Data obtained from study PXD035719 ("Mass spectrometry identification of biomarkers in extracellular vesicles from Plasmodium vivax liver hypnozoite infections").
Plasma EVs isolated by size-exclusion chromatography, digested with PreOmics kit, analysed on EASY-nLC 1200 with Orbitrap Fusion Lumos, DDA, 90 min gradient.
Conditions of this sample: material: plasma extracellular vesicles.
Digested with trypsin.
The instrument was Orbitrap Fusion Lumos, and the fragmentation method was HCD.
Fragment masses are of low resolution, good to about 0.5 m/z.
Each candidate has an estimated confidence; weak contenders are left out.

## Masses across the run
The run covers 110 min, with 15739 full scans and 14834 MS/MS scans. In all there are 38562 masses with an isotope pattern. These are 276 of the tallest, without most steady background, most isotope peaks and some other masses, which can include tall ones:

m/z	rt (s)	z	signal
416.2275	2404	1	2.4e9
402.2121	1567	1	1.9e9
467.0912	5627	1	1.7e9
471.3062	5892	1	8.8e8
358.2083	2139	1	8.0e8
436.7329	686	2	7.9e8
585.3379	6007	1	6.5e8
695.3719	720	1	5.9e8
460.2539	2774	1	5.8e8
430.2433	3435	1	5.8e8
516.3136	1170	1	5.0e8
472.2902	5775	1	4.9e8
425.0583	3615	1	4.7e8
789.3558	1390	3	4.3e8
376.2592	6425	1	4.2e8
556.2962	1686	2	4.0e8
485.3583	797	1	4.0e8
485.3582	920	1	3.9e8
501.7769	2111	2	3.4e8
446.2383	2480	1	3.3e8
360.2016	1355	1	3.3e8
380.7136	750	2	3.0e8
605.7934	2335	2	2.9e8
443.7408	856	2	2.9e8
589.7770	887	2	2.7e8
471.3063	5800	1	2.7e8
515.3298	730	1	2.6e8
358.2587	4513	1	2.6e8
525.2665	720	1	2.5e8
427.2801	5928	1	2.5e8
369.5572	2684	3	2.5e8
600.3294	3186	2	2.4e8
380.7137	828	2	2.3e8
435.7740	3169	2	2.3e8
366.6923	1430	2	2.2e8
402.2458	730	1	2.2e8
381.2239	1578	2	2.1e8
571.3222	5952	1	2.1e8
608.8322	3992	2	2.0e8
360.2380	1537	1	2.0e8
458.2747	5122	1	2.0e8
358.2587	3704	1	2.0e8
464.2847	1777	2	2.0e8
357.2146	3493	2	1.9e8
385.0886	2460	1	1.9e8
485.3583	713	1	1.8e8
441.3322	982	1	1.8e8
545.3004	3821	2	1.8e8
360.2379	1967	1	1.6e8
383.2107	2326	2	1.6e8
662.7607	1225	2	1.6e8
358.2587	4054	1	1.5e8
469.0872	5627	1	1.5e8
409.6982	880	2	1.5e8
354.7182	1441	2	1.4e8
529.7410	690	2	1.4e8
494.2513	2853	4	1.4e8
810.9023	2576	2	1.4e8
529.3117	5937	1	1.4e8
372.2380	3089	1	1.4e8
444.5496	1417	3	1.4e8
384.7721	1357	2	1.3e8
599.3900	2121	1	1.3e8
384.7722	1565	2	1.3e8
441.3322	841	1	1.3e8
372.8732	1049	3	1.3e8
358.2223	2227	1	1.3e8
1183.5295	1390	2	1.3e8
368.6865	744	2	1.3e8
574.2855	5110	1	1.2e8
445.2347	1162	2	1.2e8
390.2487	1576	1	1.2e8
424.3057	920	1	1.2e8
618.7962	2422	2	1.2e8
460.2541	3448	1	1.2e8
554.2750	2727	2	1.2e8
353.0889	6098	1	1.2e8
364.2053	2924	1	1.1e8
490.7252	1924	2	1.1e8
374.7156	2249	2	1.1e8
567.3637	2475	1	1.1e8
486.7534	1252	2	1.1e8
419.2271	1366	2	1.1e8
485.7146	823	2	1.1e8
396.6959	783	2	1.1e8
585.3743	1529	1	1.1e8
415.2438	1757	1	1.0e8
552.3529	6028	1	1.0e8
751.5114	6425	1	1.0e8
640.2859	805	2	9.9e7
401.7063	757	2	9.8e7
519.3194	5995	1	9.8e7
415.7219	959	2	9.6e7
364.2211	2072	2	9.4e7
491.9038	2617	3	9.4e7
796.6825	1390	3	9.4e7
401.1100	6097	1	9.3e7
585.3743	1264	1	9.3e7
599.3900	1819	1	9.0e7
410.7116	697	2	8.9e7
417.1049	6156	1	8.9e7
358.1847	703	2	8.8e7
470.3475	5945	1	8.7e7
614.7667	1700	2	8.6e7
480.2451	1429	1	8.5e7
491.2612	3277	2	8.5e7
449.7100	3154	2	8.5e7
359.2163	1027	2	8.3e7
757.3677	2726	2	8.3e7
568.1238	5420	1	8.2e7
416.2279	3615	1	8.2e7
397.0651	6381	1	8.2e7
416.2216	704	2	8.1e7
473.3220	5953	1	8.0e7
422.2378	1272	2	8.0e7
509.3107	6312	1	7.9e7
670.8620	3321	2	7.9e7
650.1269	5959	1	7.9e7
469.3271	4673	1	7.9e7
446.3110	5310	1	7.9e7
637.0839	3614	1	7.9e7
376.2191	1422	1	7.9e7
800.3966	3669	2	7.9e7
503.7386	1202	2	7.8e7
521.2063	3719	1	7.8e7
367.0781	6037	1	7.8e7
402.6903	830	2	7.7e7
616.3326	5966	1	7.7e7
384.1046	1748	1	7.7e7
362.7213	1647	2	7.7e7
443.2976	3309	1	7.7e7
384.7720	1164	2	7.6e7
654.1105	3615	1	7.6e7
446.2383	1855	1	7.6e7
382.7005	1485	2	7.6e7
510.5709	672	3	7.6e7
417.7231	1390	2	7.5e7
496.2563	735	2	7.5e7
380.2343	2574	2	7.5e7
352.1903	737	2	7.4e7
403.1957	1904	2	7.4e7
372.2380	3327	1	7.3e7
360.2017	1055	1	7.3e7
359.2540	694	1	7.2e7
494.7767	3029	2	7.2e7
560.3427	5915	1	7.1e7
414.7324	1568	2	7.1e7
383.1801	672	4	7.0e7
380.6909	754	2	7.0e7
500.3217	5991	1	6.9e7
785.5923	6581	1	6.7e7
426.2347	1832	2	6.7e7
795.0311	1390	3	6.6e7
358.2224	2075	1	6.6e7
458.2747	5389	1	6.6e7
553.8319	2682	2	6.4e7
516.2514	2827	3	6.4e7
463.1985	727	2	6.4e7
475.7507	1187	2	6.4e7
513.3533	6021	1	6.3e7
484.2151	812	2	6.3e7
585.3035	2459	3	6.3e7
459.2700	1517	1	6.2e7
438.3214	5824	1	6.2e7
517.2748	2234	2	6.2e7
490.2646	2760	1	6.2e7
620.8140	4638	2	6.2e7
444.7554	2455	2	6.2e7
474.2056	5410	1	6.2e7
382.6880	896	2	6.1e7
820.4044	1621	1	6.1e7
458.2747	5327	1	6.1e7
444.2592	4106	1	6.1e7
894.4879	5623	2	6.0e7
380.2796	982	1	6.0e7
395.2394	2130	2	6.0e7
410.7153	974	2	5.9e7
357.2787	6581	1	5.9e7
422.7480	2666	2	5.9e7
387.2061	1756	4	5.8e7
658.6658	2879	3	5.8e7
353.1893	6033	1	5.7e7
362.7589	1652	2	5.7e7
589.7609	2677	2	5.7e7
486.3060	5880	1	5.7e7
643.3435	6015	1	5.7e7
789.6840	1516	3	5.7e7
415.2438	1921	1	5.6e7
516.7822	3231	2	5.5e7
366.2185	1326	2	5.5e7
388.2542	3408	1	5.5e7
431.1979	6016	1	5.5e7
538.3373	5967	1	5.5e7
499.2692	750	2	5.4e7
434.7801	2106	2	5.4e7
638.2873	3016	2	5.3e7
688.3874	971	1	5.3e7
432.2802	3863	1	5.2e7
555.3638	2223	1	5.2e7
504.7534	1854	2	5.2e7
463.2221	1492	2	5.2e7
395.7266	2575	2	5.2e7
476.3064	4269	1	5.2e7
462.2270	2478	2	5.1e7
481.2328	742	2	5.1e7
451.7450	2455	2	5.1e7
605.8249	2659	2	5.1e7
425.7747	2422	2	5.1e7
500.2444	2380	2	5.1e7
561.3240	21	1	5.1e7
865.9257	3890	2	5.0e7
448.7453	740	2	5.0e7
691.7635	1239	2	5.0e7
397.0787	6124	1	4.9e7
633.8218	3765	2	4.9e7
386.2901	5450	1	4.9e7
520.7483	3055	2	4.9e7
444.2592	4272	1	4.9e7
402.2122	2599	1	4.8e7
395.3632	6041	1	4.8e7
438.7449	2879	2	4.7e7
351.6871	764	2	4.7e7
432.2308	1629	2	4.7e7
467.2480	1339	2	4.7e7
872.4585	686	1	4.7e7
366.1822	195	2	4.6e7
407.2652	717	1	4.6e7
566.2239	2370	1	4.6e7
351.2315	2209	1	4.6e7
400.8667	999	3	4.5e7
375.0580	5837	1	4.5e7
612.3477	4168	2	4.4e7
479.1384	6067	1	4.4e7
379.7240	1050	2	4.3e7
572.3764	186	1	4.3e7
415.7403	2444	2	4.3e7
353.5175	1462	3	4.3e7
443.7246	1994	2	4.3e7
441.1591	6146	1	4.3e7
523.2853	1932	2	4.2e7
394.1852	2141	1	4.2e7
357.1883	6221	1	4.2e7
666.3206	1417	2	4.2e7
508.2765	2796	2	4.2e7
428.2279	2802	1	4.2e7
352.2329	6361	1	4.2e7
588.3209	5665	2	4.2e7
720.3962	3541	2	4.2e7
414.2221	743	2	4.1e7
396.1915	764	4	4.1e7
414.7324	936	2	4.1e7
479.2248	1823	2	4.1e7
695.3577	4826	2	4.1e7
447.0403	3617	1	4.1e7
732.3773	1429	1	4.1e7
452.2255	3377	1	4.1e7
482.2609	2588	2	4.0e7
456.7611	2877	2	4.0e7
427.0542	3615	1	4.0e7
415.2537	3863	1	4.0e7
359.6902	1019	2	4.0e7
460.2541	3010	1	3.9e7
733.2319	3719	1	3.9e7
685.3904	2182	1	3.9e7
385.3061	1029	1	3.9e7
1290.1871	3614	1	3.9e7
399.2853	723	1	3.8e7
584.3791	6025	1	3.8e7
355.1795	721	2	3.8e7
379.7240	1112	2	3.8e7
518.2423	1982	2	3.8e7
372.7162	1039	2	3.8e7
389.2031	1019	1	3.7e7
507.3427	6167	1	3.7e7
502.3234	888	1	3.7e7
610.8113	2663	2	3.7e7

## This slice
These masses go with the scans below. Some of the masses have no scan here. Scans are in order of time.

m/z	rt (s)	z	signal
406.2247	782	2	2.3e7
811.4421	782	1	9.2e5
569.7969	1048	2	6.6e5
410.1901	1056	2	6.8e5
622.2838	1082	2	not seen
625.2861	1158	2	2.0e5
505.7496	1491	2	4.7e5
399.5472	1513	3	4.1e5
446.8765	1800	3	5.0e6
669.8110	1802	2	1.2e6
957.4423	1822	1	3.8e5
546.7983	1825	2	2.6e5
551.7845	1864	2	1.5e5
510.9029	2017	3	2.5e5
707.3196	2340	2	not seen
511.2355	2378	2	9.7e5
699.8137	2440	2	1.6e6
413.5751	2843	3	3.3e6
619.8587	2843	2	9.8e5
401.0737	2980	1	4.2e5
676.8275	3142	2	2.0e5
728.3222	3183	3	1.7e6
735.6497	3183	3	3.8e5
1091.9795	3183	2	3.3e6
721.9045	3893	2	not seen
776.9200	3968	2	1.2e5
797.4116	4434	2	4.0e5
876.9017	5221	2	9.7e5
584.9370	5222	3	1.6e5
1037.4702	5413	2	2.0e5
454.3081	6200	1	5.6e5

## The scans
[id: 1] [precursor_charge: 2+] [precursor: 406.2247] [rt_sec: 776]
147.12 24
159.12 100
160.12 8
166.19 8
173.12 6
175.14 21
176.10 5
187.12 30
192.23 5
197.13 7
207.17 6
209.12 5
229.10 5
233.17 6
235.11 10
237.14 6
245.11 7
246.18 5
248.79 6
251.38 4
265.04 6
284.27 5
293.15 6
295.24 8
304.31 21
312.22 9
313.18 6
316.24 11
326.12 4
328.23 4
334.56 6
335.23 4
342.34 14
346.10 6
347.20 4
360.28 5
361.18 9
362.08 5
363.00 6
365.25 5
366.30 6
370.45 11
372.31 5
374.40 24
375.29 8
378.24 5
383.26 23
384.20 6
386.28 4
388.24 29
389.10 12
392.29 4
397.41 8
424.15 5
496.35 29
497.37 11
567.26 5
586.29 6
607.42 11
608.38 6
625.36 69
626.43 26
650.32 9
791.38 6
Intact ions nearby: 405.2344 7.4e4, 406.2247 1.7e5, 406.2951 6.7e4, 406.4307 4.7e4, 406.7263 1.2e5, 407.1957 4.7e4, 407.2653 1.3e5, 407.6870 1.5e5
Best match: SVELAHR
Confidence: firm
Matched peaks:
175.14  y(1) +R
312.22  y(2) +H
383.26  y(3) +A
496.35  y(4) +L
625.36  y(5) +E
187.12  b(2) +SV
316.24  b(3) +E
295.24  y(2)-NH3
365.25  y(3)-H2O
366.30  y(3)-NH3
607.42  y(5)-H2O
304.31  y(5)-H2O++
159.12  a(2)
397.41  prec-H2O++
384.20  y(3) 13C
497.37  y(4) 13C
626.43  y(5) 13C

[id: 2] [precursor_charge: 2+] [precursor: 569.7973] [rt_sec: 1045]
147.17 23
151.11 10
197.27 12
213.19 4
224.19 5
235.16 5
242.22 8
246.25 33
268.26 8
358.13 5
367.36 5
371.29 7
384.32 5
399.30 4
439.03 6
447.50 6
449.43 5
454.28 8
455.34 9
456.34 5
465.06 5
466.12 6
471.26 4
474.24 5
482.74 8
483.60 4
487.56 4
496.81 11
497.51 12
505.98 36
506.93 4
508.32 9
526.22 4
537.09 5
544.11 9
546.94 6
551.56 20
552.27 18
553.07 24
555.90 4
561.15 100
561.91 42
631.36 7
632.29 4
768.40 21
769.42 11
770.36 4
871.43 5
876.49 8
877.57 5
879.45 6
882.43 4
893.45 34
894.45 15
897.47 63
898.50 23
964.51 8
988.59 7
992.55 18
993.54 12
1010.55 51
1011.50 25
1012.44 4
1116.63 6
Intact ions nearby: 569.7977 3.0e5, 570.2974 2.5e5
Best match: KIEHSFEVK + a sodium ion in place of a proton (+21.982 Da) (site open)
Confidence: good
Matched peaks:
147.17  y(1) +K
246.25  y(2) +V
631.36  y(5) +SFE(na)
768.40  y(6) +H
897.47  y(7) +E
449.43  y(7)++
1010.55  y(8) +I
505.98  y(8)++
242.22  b(2) +KI
371.29  b(3) +E
508.32  b(4) +H
893.45  b(7) +SFE(na)
992.55  b(8) +V
526.22  y(4)-H2O
879.45  y(7)-H2O
224.19  b(2)-H2O
876.49  b(7)-NH3
964.51  a(8)
496.81  b(8)++ or y(8)-H2O++
561.15  prec-H2O++
632.29  y(5) 13C
769.42  y(6) 13C
877.57  b(7)-NH3 13C
894.45  b(7) 13C
898.50  y(7) 13C
1011.50  y(8) 13C

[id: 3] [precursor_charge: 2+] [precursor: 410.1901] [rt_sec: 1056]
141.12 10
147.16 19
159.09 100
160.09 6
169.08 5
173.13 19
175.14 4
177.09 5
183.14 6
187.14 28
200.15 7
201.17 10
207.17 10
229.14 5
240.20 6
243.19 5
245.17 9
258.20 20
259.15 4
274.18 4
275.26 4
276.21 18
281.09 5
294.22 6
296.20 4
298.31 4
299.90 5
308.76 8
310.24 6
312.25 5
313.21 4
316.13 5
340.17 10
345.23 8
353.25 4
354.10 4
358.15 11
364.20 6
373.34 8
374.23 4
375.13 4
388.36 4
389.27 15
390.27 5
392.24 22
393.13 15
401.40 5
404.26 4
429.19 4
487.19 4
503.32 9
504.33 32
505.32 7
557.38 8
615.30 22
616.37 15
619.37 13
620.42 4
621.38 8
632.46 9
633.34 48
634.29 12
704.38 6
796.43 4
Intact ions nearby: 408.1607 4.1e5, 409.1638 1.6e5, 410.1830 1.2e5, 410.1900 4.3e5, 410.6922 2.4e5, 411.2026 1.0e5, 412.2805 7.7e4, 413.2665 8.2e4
Best match: DAEDLQ(deam)K
Confidence: firm
Matched peaks:
147.16  y(1) +K
276.21  y(2) +Q(deam)
389.27  y(3) +L
504.33  y(4) +D
633.34  y(5) +E
704.38  y(6) +A
187.14  b(2) +DA
316.13  b(3) +E
258.20  y(2)-H2O
615.30  y(5)-H2O
169.08  b(2)-H2O
159.09  a(2)
390.27  y(3) 13C
505.32  y(4) 13C
634.29  y(5) 13C

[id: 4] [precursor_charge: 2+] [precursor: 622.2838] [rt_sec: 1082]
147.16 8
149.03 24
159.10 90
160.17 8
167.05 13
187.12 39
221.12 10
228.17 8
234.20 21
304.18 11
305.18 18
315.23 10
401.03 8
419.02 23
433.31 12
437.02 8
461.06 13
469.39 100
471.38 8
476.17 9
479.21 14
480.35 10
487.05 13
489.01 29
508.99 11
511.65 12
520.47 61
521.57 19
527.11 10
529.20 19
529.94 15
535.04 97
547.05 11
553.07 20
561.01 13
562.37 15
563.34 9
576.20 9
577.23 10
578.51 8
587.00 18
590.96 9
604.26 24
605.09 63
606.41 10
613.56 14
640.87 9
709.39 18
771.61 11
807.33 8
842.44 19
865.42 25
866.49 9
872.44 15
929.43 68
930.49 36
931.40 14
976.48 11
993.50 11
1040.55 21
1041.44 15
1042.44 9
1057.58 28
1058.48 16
Best match: SVQGYM(ox)EQASK
Confidence: firm
Matched peaks:
147.16  y(1) +K
234.20  y(2) +S
305.18  y(3) +A
433.31  y(4) +Q
562.37  y(5) +E
709.39  y(6) +M(ox)
872.44  y(7) +Y
437.02  y(7)++
929.43  y(8) +G
1057.58  y(9) +Q
187.12  b(2) +SV
315.23  b(3) +Q
520.47  y(9)-H2O++
993.50  b(9)-NH3
159.10  a(2)
613.56  prec-H2O++
930.49  y(8) 13C
1058.48  y(9) 13C

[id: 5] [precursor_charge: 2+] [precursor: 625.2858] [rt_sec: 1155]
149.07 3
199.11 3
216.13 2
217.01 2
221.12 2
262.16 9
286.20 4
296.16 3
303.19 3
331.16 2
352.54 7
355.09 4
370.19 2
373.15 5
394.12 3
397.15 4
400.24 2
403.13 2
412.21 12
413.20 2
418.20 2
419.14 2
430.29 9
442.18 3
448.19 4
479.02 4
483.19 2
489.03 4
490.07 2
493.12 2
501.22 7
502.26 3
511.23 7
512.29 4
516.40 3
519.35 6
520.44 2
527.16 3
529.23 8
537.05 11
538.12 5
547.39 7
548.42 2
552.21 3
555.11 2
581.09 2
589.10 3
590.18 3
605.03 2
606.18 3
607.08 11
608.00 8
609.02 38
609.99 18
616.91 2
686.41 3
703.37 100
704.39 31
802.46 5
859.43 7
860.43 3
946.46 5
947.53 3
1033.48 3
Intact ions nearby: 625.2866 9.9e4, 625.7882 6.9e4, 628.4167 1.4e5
Best match: ESSSGVPGTADSR
Confidence: firm
Matched peaks:
262.16  y(2) +SR
703.37  y(7)
859.43  y(9) +GV
946.46  y(10) +S
1033.48  y(11) +S
547.39  b(6)
686.41  y(7)-NH3
199.11  b(2)-H2O
286.20  b(3)-H2O
373.15  b(4)-H2O
529.23  b(6)-H2O
548.42  b(6) 13C
704.39  y(7) 13C
860.43  y(9) 13C
947.53  y(10) 13C

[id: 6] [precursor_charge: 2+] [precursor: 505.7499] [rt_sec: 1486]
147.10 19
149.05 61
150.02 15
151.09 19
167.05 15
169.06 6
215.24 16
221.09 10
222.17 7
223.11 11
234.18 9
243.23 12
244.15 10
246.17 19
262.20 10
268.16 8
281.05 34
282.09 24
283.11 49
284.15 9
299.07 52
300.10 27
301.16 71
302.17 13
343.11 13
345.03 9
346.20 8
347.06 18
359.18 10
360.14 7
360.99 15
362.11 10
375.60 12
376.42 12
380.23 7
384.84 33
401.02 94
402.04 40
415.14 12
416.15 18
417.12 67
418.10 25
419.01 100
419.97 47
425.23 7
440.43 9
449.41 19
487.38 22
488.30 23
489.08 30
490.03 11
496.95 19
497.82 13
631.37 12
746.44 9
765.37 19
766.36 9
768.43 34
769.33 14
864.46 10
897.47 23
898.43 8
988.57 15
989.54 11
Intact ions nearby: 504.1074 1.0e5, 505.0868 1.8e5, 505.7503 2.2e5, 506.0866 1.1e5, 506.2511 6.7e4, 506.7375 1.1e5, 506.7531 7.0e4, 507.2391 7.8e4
Best match: unidentified

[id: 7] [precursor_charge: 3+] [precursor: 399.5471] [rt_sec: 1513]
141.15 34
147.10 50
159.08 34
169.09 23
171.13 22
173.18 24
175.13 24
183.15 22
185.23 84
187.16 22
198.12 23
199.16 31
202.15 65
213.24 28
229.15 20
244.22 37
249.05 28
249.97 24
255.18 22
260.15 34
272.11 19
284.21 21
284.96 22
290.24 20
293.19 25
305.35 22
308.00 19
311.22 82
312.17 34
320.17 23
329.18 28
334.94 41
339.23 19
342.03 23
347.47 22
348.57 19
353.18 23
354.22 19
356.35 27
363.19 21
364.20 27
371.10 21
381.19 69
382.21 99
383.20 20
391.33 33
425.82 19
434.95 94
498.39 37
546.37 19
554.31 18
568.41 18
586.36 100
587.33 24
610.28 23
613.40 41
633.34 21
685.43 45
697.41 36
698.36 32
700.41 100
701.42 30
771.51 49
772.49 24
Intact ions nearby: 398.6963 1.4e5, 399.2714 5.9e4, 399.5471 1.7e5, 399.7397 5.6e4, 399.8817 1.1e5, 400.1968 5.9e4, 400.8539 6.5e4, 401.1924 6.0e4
Best match: QSLPASDTHLK
Confidence: firm
Matched peaks:
147.10  y(1) +K
260.15  y(2) +L
498.39  y(4) +TH
613.40  y(5) +D
700.41  y(6) +S
771.51  y(7) +A
434.95  y(8)++ +P
329.18  b(3) +QSL
198.12  b(2)-H2O
311.22  b(3)-H2O
701.42  y(6) 13C
772.49  y(7) 13C

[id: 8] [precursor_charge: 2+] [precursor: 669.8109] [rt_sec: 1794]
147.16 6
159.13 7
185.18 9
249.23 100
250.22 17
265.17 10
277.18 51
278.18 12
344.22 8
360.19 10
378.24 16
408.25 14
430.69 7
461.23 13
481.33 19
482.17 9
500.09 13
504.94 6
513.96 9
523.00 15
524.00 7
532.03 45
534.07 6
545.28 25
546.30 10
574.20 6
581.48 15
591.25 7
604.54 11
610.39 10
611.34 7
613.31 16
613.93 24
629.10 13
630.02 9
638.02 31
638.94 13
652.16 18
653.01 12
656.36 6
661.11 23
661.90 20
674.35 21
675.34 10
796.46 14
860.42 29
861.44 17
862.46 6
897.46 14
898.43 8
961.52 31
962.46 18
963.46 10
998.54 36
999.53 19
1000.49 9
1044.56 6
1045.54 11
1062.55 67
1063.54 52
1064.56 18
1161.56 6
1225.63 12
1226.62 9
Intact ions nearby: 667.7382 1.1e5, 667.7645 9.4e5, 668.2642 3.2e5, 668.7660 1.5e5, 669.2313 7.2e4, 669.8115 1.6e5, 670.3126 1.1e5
Best match: IYTTWEHNM(ox)K
Confidence: firm
Matched peaks:
147.16  y(1) +K
408.25  y(3) +NM(ox)
545.28  y(4) +H
674.35  y(5) +E
860.42  y(6) +W
430.69  y(6)++
961.52  y(7) +T
481.33  y(7)++
1062.55  y(8) +T
532.03  y(8)++
1225.63  y(9) +Y
613.31  y(9)++
277.18  b(2) +IY
378.24  b(3) +T
1045.54  b(8)
656.36  y(5)-H2O
1044.56  y(8)-H2O
360.19  b(3)-H2O
461.23  b(4)-H2O
249.23  a(2)
661.11  prec-H2O++
159.13  W immonium
546.30  y(4) 13C
675.34  y(5) 13C
861.44  y(6) 13C
962.46  y(7) 13C
1063.54  y(8) 13C
1226.62  y(9) 13C

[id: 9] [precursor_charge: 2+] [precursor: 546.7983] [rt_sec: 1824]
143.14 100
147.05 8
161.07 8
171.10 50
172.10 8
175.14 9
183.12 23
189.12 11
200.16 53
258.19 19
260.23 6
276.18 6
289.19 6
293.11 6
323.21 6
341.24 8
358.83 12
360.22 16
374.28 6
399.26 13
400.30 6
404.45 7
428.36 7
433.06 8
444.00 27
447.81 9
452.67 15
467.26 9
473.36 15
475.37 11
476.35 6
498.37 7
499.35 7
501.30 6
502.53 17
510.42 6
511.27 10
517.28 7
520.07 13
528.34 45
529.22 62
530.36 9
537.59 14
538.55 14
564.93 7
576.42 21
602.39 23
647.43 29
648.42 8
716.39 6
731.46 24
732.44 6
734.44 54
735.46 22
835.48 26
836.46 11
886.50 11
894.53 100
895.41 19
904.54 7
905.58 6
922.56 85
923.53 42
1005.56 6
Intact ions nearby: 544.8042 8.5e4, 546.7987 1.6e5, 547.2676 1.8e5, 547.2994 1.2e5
Best match: GLSTSATTNLK
Confidence: tentative
Other contenders: GISTSATTNLK (tentative)
The I/L forms fit the peaks equally well.
Matched peaks under the best match:
147.05  y(1) +K
260.23  y(2) +L
374.28  y(3) +N
475.37  y(4) +T
576.42  y(5) +T
647.43  y(6) +A
734.44  y(7) +S
835.48  y(8) +T
922.56  y(9) +S
171.10  b(2) +GL
258.19  b(3) +S
517.28  b(6) +TSA
716.39  y(7)-H2O
904.54  y(9)-H2O
341.24  b(4)-H2O
428.36  b(5)-H2O
499.35  b(6)-H2O
143.14  a(2)
648.42  y(6) 13C
735.46  y(7) 13C
836.46  y(8) 13C
923.53  y(9) 13C

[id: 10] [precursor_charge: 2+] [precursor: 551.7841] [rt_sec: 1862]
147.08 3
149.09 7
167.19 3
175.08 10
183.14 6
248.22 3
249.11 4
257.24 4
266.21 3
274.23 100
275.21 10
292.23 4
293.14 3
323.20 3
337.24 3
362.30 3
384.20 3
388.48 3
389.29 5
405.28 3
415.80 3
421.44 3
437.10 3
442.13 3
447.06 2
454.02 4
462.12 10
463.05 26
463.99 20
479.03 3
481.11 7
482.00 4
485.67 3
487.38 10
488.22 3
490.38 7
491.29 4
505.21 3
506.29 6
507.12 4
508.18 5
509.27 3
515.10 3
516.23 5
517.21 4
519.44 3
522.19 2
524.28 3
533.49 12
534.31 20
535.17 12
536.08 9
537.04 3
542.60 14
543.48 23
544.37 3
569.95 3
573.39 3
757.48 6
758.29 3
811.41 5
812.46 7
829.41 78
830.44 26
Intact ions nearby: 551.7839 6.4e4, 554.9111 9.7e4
Best match: QHIEAIDVR and a sodium ion in place of a proton (+21.982 Da), position not fixed by the fragments
Confidence: good
Matched peaks:
175.08  y(1) +R
274.23  y(2) +V
389.29  y(3) +D
266.21  b(2) +QH
829.41  b(7)
248.22  b(2)-H2O
249.11  b(2)-NH3
362.30  b(3)-NH3
811.41  b(7)-H2O
812.46  b(7)-NH3
542.60  prec-H2O++
830.44  b(7) 13C

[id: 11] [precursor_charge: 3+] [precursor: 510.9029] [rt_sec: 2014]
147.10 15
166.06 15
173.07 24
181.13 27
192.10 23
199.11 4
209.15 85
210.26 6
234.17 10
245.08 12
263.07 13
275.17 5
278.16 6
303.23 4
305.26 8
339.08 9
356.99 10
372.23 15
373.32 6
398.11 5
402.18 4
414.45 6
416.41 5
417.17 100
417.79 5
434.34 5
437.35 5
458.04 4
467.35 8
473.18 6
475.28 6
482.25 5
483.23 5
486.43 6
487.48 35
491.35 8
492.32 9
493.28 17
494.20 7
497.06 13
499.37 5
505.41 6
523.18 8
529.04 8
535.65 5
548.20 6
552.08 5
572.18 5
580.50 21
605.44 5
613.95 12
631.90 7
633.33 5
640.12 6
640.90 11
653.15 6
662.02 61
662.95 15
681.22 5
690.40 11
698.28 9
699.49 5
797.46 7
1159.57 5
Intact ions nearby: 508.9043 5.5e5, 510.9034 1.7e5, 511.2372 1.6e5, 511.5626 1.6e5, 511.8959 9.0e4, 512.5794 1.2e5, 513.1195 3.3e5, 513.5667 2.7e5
Best match: unidentified

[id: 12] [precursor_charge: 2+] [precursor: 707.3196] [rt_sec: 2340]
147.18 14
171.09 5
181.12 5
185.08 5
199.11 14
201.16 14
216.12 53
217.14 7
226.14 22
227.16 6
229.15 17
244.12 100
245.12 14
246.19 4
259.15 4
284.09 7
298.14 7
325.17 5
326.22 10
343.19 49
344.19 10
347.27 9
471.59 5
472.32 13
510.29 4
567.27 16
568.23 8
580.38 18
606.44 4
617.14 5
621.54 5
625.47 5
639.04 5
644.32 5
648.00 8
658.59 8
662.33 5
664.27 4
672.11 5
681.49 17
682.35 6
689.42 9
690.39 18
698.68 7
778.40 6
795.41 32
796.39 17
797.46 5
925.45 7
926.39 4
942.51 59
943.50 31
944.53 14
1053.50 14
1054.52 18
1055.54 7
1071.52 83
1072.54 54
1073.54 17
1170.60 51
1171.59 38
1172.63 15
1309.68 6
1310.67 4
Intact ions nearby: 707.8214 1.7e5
Best match: NEVEFNNGM(diox)TVK
Confidence: good
Matched peaks:
147.18  y(1) +K
246.19  y(2) +V
347.27  y(3) +T
510.29  y(4) +M(diox)
567.27  y(5) +G
681.49  y(6) +N
795.41  y(7) +N
942.51  y(8) +F
1071.52  y(9) +E
1170.60  y(10) +V
244.12  b(2) +NE
343.19  b(3) +V
472.32  b(4) +E
229.15  y(2)-NH3
664.27  y(6)-NH3
778.40  y(7)-NH3
925.45  y(8)-NH3
1053.50  y(9)-H2O
1054.52  y(9)-NH3
226.14  b(2)-H2O
325.17  b(3)-H2O
326.22  b(3)-NH3
216.12  a(2)
568.23  y(5) 13C
682.35  y(6) 13C
796.39  y(7) 13C
926.39  y(8)-NH3 13C
943.50  y(8) 13C
1055.54  y(9)-NH3 13C
1072.54  y(9) 13C
1171.59  y(10) 13C

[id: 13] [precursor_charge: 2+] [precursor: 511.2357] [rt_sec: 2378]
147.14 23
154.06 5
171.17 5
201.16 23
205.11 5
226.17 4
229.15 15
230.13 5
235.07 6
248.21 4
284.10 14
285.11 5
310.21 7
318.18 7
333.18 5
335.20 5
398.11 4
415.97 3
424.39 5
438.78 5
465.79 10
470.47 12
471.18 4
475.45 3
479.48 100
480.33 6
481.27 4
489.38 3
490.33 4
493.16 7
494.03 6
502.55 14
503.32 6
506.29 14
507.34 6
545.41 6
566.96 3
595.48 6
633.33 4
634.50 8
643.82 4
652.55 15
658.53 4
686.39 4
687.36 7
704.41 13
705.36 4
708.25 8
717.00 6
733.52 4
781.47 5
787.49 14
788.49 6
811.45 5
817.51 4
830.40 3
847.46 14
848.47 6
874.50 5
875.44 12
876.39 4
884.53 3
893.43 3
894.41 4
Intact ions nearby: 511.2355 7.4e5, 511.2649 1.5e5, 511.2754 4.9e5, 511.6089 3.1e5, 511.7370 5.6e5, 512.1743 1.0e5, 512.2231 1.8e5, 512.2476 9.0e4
Best match: M(ox)GLAFESTK, carrying a sodium ion in place of a proton (+21.982 Da) at an undetermined site
Confidence: good
Matched peaks:
147.14  y(1) +K
248.21  y(2) +T
335.20  y(3) +S
633.33  y(5) +FE(na)
704.41  y(6) +A
817.51  y(7) +L
874.50  y(8) +G
205.11  b(2) +M(ox)G
318.18  b(3) +L
875.44  b(8)
686.39  y(6)-H2O
847.46  a(8)
502.55  prec-H2O++
705.36  y(6) 13C
876.39  b(8) 13C

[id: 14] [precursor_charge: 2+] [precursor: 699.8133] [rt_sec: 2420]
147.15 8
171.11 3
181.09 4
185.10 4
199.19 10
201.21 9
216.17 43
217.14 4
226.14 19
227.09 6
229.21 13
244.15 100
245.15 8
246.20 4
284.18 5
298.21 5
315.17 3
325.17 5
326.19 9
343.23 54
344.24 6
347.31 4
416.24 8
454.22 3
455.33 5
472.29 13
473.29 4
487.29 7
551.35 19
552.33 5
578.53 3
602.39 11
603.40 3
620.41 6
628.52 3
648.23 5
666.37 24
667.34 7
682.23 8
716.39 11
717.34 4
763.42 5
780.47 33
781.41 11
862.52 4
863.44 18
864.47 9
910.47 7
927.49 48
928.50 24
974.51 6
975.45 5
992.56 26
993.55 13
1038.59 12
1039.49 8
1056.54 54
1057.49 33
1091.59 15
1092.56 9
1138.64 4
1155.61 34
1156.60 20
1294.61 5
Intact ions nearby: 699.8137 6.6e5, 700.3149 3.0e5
Compared with scan 12, the neutral mass is about 15.01 Da lighter. The peaks in common include that scan's b(2), b(3), b(4), y(1), y(2) and y(3). Moved by the same mass: scan 12's y(6) to 666.37, y(7) to 780.47, y(8) to 927.49, y(9) to 1056.54, y(10) to 1155.61.
Best match: NEVEFNN(deam)GM(ox)TVK
Confidence: firm
Matched peaks:
147.15  y(1) +K
246.20  y(2) +V
347.31  y(3) +T
551.35  y(5) +GM(ox)
666.37  y(6) +N(deam)
780.47  y(7) +N
927.49  y(8) +F
1056.54  y(9) +E
1155.61  y(10) +V
578.53  y(10)++
244.15  b(2) +NE
343.23  b(3) +V
472.29  b(4) +E
229.21  y(2)-NH3
763.42  y(7)-NH3
910.47  y(8)-NH3
1038.59  y(9)-H2O
1138.64  y(10)-NH3
226.14  b(2)-H2O
325.17  b(3)-H2O
326.19  b(3)-NH3
454.22  b(4)-H2O
455.33  b(4)-NH3
602.39  b(5)-NH3
716.39  b(6)-NH3
216.17  a(2)
315.17  a(3)
473.29  b(4) 13C
552.33  y(5) 13C
603.40  b(5)-NH3 13C
667.34  y(6) 13C
717.34  b(6)-NH3 13C
781.41  y(7) 13C
928.50  y(8) 13C
1057.49  y(9) 13C
1156.60  y(10) 13C

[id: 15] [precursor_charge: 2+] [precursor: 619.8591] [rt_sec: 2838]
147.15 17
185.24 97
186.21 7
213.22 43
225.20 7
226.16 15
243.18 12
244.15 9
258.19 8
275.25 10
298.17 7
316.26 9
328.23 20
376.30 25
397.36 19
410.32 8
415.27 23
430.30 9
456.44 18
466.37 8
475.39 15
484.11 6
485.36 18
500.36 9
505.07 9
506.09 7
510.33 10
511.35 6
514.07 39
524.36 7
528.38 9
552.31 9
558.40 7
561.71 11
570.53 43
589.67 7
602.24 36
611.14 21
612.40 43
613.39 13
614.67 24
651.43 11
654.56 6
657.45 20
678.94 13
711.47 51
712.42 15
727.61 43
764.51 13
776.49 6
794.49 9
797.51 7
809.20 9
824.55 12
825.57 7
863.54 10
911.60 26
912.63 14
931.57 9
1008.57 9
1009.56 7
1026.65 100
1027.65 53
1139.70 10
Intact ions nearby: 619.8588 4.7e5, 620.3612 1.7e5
Best match: VLDSIVHVTQK
Confidence: firm
Matched peaks:
147.15  y(1) +K
275.25  y(2) +Q
376.30  y(3) +T
475.39  y(4) +V
612.40  y(5) +H
711.47  y(6) +V
824.55  y(7) +I
911.60  y(8) +S
456.44  y(8)++
1026.65  y(9) +D
514.07  y(9)++
1139.70  y(10) +L
570.53  y(10)++
213.22  b(2) +VL
328.23  b(3) +D
415.27  b(4) +S
528.38  b(5) +I
764.51  b(7) +VH
863.54  b(8) +V
258.19  y(2)-NH3
1008.57  y(9)-H2O
510.33  b(5)-H2O
185.24  a(2)
500.36  a(5)
611.14  prec-H2O++
613.39  y(5) 13C
712.42  y(6) 13C
825.57  y(7) 13C
912.63  y(8) 13C
1027.65  y(9) 13C

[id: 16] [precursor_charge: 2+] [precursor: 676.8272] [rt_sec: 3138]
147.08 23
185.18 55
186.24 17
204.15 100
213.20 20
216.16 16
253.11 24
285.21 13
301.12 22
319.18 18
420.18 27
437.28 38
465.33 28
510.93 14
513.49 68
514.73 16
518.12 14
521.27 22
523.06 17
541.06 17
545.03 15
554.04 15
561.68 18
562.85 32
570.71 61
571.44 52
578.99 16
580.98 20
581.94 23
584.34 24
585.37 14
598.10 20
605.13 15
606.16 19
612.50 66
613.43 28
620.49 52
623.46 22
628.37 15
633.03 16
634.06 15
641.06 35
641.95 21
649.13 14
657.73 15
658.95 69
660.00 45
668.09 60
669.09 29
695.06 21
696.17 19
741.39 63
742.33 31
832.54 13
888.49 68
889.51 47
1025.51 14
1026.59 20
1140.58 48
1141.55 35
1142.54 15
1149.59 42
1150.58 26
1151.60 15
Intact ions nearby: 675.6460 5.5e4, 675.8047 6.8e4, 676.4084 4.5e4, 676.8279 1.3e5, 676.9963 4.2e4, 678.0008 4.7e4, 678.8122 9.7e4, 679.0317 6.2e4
Best match: LVDHFGYTTDGK
Confidence: firm
Matched peaks:
147.08  y(1) +K
204.15  y(2) +G
319.18  y(3) +D
420.18  y(4) +T
521.27  y(5) +T
741.39  y(7) +GY
888.49  y(8) +F
1025.51  y(9) +H
513.49  y(9)++
1140.58  y(10) +D
570.71  y(10)++
620.49  y(11)++ +V
213.20  b(2) +LV
465.33  b(4) +DH
612.50  b(5) +F
832.54  b(7) +GY
1149.59  b(10) +TTD
185.18  a(2)
437.28  a(4)
584.34  a(5)
668.09  prec-H2O++
613.43  b(5) 13C
742.33  y(7) 13C
889.51  y(8) 13C
1141.55  y(10) 13C
1150.58  b(10) 13C

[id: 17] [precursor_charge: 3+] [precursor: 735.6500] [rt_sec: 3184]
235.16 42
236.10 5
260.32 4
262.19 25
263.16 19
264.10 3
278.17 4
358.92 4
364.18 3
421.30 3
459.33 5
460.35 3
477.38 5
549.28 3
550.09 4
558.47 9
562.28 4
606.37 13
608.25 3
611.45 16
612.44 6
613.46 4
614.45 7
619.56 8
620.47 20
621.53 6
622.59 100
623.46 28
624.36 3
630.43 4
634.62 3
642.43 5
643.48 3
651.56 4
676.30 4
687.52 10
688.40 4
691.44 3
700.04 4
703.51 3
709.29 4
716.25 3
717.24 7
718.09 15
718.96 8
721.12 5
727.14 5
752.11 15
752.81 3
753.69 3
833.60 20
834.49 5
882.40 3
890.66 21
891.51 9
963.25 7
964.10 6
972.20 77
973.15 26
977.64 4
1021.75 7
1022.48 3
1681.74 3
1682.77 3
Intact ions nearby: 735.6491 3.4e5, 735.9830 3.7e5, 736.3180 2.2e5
Best match: YVYNYEAESSSGVQGTADSR plus a sodium ion in place of a proton (+21.982 Da), site not determined
Confidence: good
Matched peaks:
262.19  y(2) +SR
549.28  y(5) +TAD
606.37  y(6) +G
977.64  y(10)
687.52  y(14)++
752.11  y(15)++ +E
890.66  y(17)++ +NY
972.20  y(18)++ +Y
1021.75  y(19)++ +V
703.51  b(5)
235.16  a(2)
833.60  y(16)++ or y(8)

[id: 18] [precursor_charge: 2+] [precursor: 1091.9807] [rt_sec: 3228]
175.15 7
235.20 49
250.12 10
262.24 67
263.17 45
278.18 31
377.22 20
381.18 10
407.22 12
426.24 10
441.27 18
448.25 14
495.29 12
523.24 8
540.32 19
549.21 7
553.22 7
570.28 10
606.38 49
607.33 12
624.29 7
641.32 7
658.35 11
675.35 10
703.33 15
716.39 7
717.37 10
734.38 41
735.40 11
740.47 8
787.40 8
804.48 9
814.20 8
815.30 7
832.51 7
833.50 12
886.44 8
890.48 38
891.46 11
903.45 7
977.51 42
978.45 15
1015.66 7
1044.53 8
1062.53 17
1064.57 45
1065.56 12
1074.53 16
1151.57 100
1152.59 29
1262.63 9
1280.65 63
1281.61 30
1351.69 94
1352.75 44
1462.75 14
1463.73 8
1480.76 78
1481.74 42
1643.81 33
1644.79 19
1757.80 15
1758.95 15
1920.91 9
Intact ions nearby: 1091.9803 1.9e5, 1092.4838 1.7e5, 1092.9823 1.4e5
Against scan 17, this peptide measures about 21.98 Da lighter. Shared peaks include scan 17's b(5), y(2), y(5), y(6) and y(10).
Best match: YVYNYEAESSSGVQGTADSR
Confidence: firm
Matched peaks:
175.15  y(1) +R
262.24  y(2) +S
377.22  y(3) +D
448.25  y(4) +A
549.21  y(5) +T
606.38  y(6) +G
734.38  y(7) +Q
833.50  y(8) +V
890.48  y(9) +G
977.51  y(10) +S
1064.57  y(11) +S
1151.57  y(12) +S
1280.65  y(13) +E
1351.69  y(14) +A
1480.76  y(15) +E
1643.81  y(16) +Y
1757.80  y(17) +N
1920.91  y(18) +Y
426.24  b(3) +YVY
540.32  b(4) +N
703.33  b(5) +Y
832.51  b(6) +E
903.45  b(7) +A
716.39  y(7)-H2O
717.37  y(7)-NH3
1262.63  y(13)-H2O
1462.75  y(15)-H2O
523.24  b(4)-NH3
886.44  b(7)-NH3
1015.66  b(8)-NH3
235.20  a(2)
675.35  a(5)
804.48  a(6)
607.33  y(6) 13C
735.40  y(7) 13C
891.46  y(9) 13C
978.45  y(10) 13C
1065.56  y(11) 13C
1152.59  y(12) 13C
1281.61  y(13) 13C
1352.75  y(14) 13C
1481.74  y(15) 13C
1644.79  y(16) 13C
1758.95  y(17) 13C

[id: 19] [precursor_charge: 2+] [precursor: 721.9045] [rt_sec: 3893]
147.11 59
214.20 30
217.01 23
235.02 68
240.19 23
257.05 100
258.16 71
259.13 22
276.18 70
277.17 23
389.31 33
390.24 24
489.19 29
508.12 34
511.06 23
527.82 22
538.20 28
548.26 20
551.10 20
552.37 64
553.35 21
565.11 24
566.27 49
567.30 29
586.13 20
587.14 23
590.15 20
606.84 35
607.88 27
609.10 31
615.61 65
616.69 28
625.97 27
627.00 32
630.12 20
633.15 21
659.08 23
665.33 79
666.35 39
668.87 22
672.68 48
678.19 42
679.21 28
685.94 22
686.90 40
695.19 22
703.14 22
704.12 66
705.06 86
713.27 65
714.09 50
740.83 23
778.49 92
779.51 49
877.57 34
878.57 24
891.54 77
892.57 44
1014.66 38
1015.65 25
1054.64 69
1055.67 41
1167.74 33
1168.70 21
Best match: VNTNHVLIYIEK
Confidence: firm
Matched peaks:
147.11  y(1) +K
276.18  y(2) +E
389.31  y(3) +I
552.37  y(4) +Y
778.49  y(6) +LI
877.57  y(7) +V
1014.66  y(8) +H
508.12  y(8)++
565.11  y(9)++ +N
615.61  y(10)++ +T
672.68  y(11)++ +N
214.20  b(2) +VN
566.27  b(5) +TNH
891.54  b(8) +VLI
1054.64  b(9) +Y
527.82  b(9)++
1167.74  b(10) +I
548.26  b(5)-H2O
538.20  a(5)
665.33  b(6) or y(5)
713.27  prec-H2O++
553.35  y(4) 13C
779.51  y(6) 13C
878.57  y(7) 13C
892.57  b(8) 13C
1015.65  y(8) 13C
1055.67  b(9) 13C
1168.70  b(10) 13C

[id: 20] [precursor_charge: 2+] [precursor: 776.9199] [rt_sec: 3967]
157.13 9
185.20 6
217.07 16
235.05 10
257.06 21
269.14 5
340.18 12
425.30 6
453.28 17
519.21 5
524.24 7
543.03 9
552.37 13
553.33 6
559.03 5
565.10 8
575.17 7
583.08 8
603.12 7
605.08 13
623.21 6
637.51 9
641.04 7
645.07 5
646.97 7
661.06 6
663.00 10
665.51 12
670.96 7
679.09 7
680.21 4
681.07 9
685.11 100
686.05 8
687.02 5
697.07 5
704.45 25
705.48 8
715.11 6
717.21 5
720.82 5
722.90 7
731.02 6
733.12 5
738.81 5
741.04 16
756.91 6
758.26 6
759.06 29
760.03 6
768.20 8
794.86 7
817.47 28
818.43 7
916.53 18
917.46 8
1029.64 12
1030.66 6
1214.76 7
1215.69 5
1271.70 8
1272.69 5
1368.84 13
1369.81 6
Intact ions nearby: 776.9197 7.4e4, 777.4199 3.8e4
Best match: AIPGGGALVLGQEQDK
Confidence: firm
Matched peaks:
519.21  y(4)
704.45  y(6) +GQ
817.47  y(7) +L
916.53  y(8) +V
1029.64  y(9) +L
1214.76  y(12) +GGA
1271.70  y(13) +G
1368.84  y(14) +P
685.11  y(14)++
185.20  b(2) +AI
453.28  b(6)
524.24  b(7) +A
637.51  b(8) +L
157.13  a(2)
425.30  a(6)
768.20  prec-H2O++
705.48  y(6) 13C
818.43  y(7) 13C
917.46  y(8) 13C
1030.66  y(9) 13C
1215.69  y(12) 13C
1272.69  y(13) 13C
1369.81  y(14) 13C

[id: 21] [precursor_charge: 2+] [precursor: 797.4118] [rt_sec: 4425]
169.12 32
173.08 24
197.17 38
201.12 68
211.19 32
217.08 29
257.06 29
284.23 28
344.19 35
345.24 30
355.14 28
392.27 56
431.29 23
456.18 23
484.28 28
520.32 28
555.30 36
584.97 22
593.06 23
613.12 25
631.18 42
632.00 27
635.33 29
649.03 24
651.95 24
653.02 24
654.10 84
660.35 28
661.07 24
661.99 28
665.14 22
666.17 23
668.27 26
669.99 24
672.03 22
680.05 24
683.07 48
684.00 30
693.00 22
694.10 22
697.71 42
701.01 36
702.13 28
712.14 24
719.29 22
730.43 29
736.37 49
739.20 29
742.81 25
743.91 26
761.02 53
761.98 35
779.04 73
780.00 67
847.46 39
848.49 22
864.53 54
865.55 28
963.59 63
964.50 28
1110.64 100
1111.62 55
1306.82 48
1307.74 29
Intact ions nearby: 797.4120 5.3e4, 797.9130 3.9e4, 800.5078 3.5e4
Best match: AESPVFVQTDKPIY
Confidence: firm
Matched peaks:
392.27  y(3) +PIY
520.32  y(4) +K
635.33  y(5) +D
736.37  y(6) +T
864.53  y(7) +Q
963.59  y(8) +V
1110.64  y(9) +F
1306.82  y(11) +PV
654.10  y(11)++
697.71  y(12)++ +S
201.12  b(2) +AE
484.28  b(5) +SPV
730.43  b(7) +FV
173.08  a(2)
865.55  y(7) 13C
964.50  y(8) 13C
1111.62  y(9) 13C
1307.74  y(11) 13C

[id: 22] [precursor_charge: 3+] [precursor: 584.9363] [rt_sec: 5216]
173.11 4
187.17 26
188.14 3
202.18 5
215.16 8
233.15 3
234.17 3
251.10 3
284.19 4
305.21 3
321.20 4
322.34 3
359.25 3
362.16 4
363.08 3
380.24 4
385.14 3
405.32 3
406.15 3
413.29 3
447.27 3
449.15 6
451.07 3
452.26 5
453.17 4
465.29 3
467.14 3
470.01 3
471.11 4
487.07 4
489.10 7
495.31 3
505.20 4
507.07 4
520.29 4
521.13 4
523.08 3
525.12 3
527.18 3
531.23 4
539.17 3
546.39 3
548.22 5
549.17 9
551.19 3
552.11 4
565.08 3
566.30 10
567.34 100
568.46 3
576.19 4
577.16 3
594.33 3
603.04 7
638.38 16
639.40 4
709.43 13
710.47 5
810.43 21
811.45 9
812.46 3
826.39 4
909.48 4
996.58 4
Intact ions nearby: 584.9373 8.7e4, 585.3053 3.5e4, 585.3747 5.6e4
Best match: DVYSEYSVTAADFASK
Confidence: firm
Matched peaks:
305.21  y(3) +ASK
452.26  y(4) +F
567.34  y(5) +D
638.38  y(6) +A
709.43  y(7) +A
810.43  y(8) +T
909.48  y(9) +V
996.58  y(10) +S
215.16  b(2) +DV
465.29  b(4) +YS
594.33  b(5) +E
447.27  b(4)-H2O
826.39  b(7)-H2O
187.17  a(2)
566.30  a(5)
568.46  y(5) 13C
639.40  y(6) 13C
710.47  y(7) 13C
811.45  y(8) 13C

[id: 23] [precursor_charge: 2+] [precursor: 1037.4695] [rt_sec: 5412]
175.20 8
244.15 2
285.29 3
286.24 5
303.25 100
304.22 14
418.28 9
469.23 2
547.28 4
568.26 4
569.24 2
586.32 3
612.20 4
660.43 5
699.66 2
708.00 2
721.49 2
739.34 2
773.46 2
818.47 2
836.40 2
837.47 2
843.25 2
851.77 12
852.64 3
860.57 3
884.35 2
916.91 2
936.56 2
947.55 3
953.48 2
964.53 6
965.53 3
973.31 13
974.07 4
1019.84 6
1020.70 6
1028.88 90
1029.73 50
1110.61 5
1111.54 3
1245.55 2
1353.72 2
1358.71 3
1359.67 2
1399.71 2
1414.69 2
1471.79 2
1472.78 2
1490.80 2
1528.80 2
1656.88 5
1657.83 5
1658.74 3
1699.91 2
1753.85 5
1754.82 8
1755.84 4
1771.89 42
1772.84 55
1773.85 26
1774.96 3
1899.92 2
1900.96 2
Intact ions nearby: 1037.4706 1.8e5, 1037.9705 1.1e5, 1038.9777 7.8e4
Best match: ENENVINEYSSILEDQR with a sodium ion in place of a proton (+21.982 Da) (unlocalised)
Confidence: good
Matched peaks:
175.20  y(1) +R
303.25  y(2) +Q
418.28  y(3) +D
547.28  y(4) +E
660.43  y(5) +L
773.46  y(6) +I
860.57  y(7) +S
947.55  y(8) +S
851.77  y(14)++
973.31  y(16)++ +NE
244.15  b(2) +EN
586.32  b(5) +ENV
964.53  b(8) +INE(na)
1414.69  b(12)
1656.88  b(14) +LE
1771.89  b(15) +D
1899.92  b(16) +Q
285.29  y(2)-H2O
286.24  y(2)-NH3
1358.71  y(11)-NH3
1471.79  y(12)-NH3
469.23  b(4)-H2O
568.26  b(5)-H2O
1753.85  b(15)-H2O
1754.82  b(15)-NH3
1028.88  prec-H2O++
965.53  b(8) 13C
1359.67  y(11)-NH3 13C
1657.83  b(14) 13C
1755.84  b(15)-NH3 13C
1772.84  b(15) 13C
1900.96  b(16) 13C

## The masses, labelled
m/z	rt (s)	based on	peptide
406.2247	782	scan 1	SVELAHR
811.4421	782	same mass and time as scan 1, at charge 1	SVELAHR
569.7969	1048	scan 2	KIEHSFEVK with a sodium ion in place of a proton (+21.982 Da) (unlocalised)
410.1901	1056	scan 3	DAEDLQ(deam)K
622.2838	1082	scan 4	SVQGYM(ox)EQASK
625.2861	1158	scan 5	ESSSGVPGTADSR
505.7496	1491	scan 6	unknown
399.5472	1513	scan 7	QSLPASDTHLK
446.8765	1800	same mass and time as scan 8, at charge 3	IYTTWEHNM(ox)K
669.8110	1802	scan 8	IYTTWEHNM(ox)K
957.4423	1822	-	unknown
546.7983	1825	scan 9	GLSTSATTNLK (I or L uncertain)
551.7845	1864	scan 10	QHIEAIDVR and a sodium ion in place of a proton (+21.982 Da), position not fixed by the fragments
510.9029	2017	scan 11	unknown
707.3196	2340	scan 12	NEVEFNNGM(diox)TVK
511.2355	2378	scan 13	M(ox)GLAFESTK + a sodium ion in place of a proton (+21.982 Da) (site open)
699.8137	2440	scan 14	NEVEFNN(deam)GM(ox)TVK
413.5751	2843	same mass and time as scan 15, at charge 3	VLDSIVHVTQK
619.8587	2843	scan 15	VLDSIVHVTQK
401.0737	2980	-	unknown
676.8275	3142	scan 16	LVDHFGYTTDGK
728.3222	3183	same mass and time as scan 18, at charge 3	YVYNYEAESSSGVQGTADSR
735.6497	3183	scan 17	YVYNYEAESSSGVQGTADSR with a sodium ion in place of a proton (+21.982 Da) (unlocalised)
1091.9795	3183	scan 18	YVYNYEAESSSGVQGTADSR
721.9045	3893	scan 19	VNTNHVLIYIEK
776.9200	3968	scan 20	AIPGGGALVLGQEQDK
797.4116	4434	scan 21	AESPVFVQTDKPIY
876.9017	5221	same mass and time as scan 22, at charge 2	DVYSEYSVTAADFASK
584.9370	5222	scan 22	DVYSEYSVTAADFASK
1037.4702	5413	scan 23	ENENVINEYSSILEDQR and a sodium ion in place of a proton (+21.982 Da), position not fixed by the fragments
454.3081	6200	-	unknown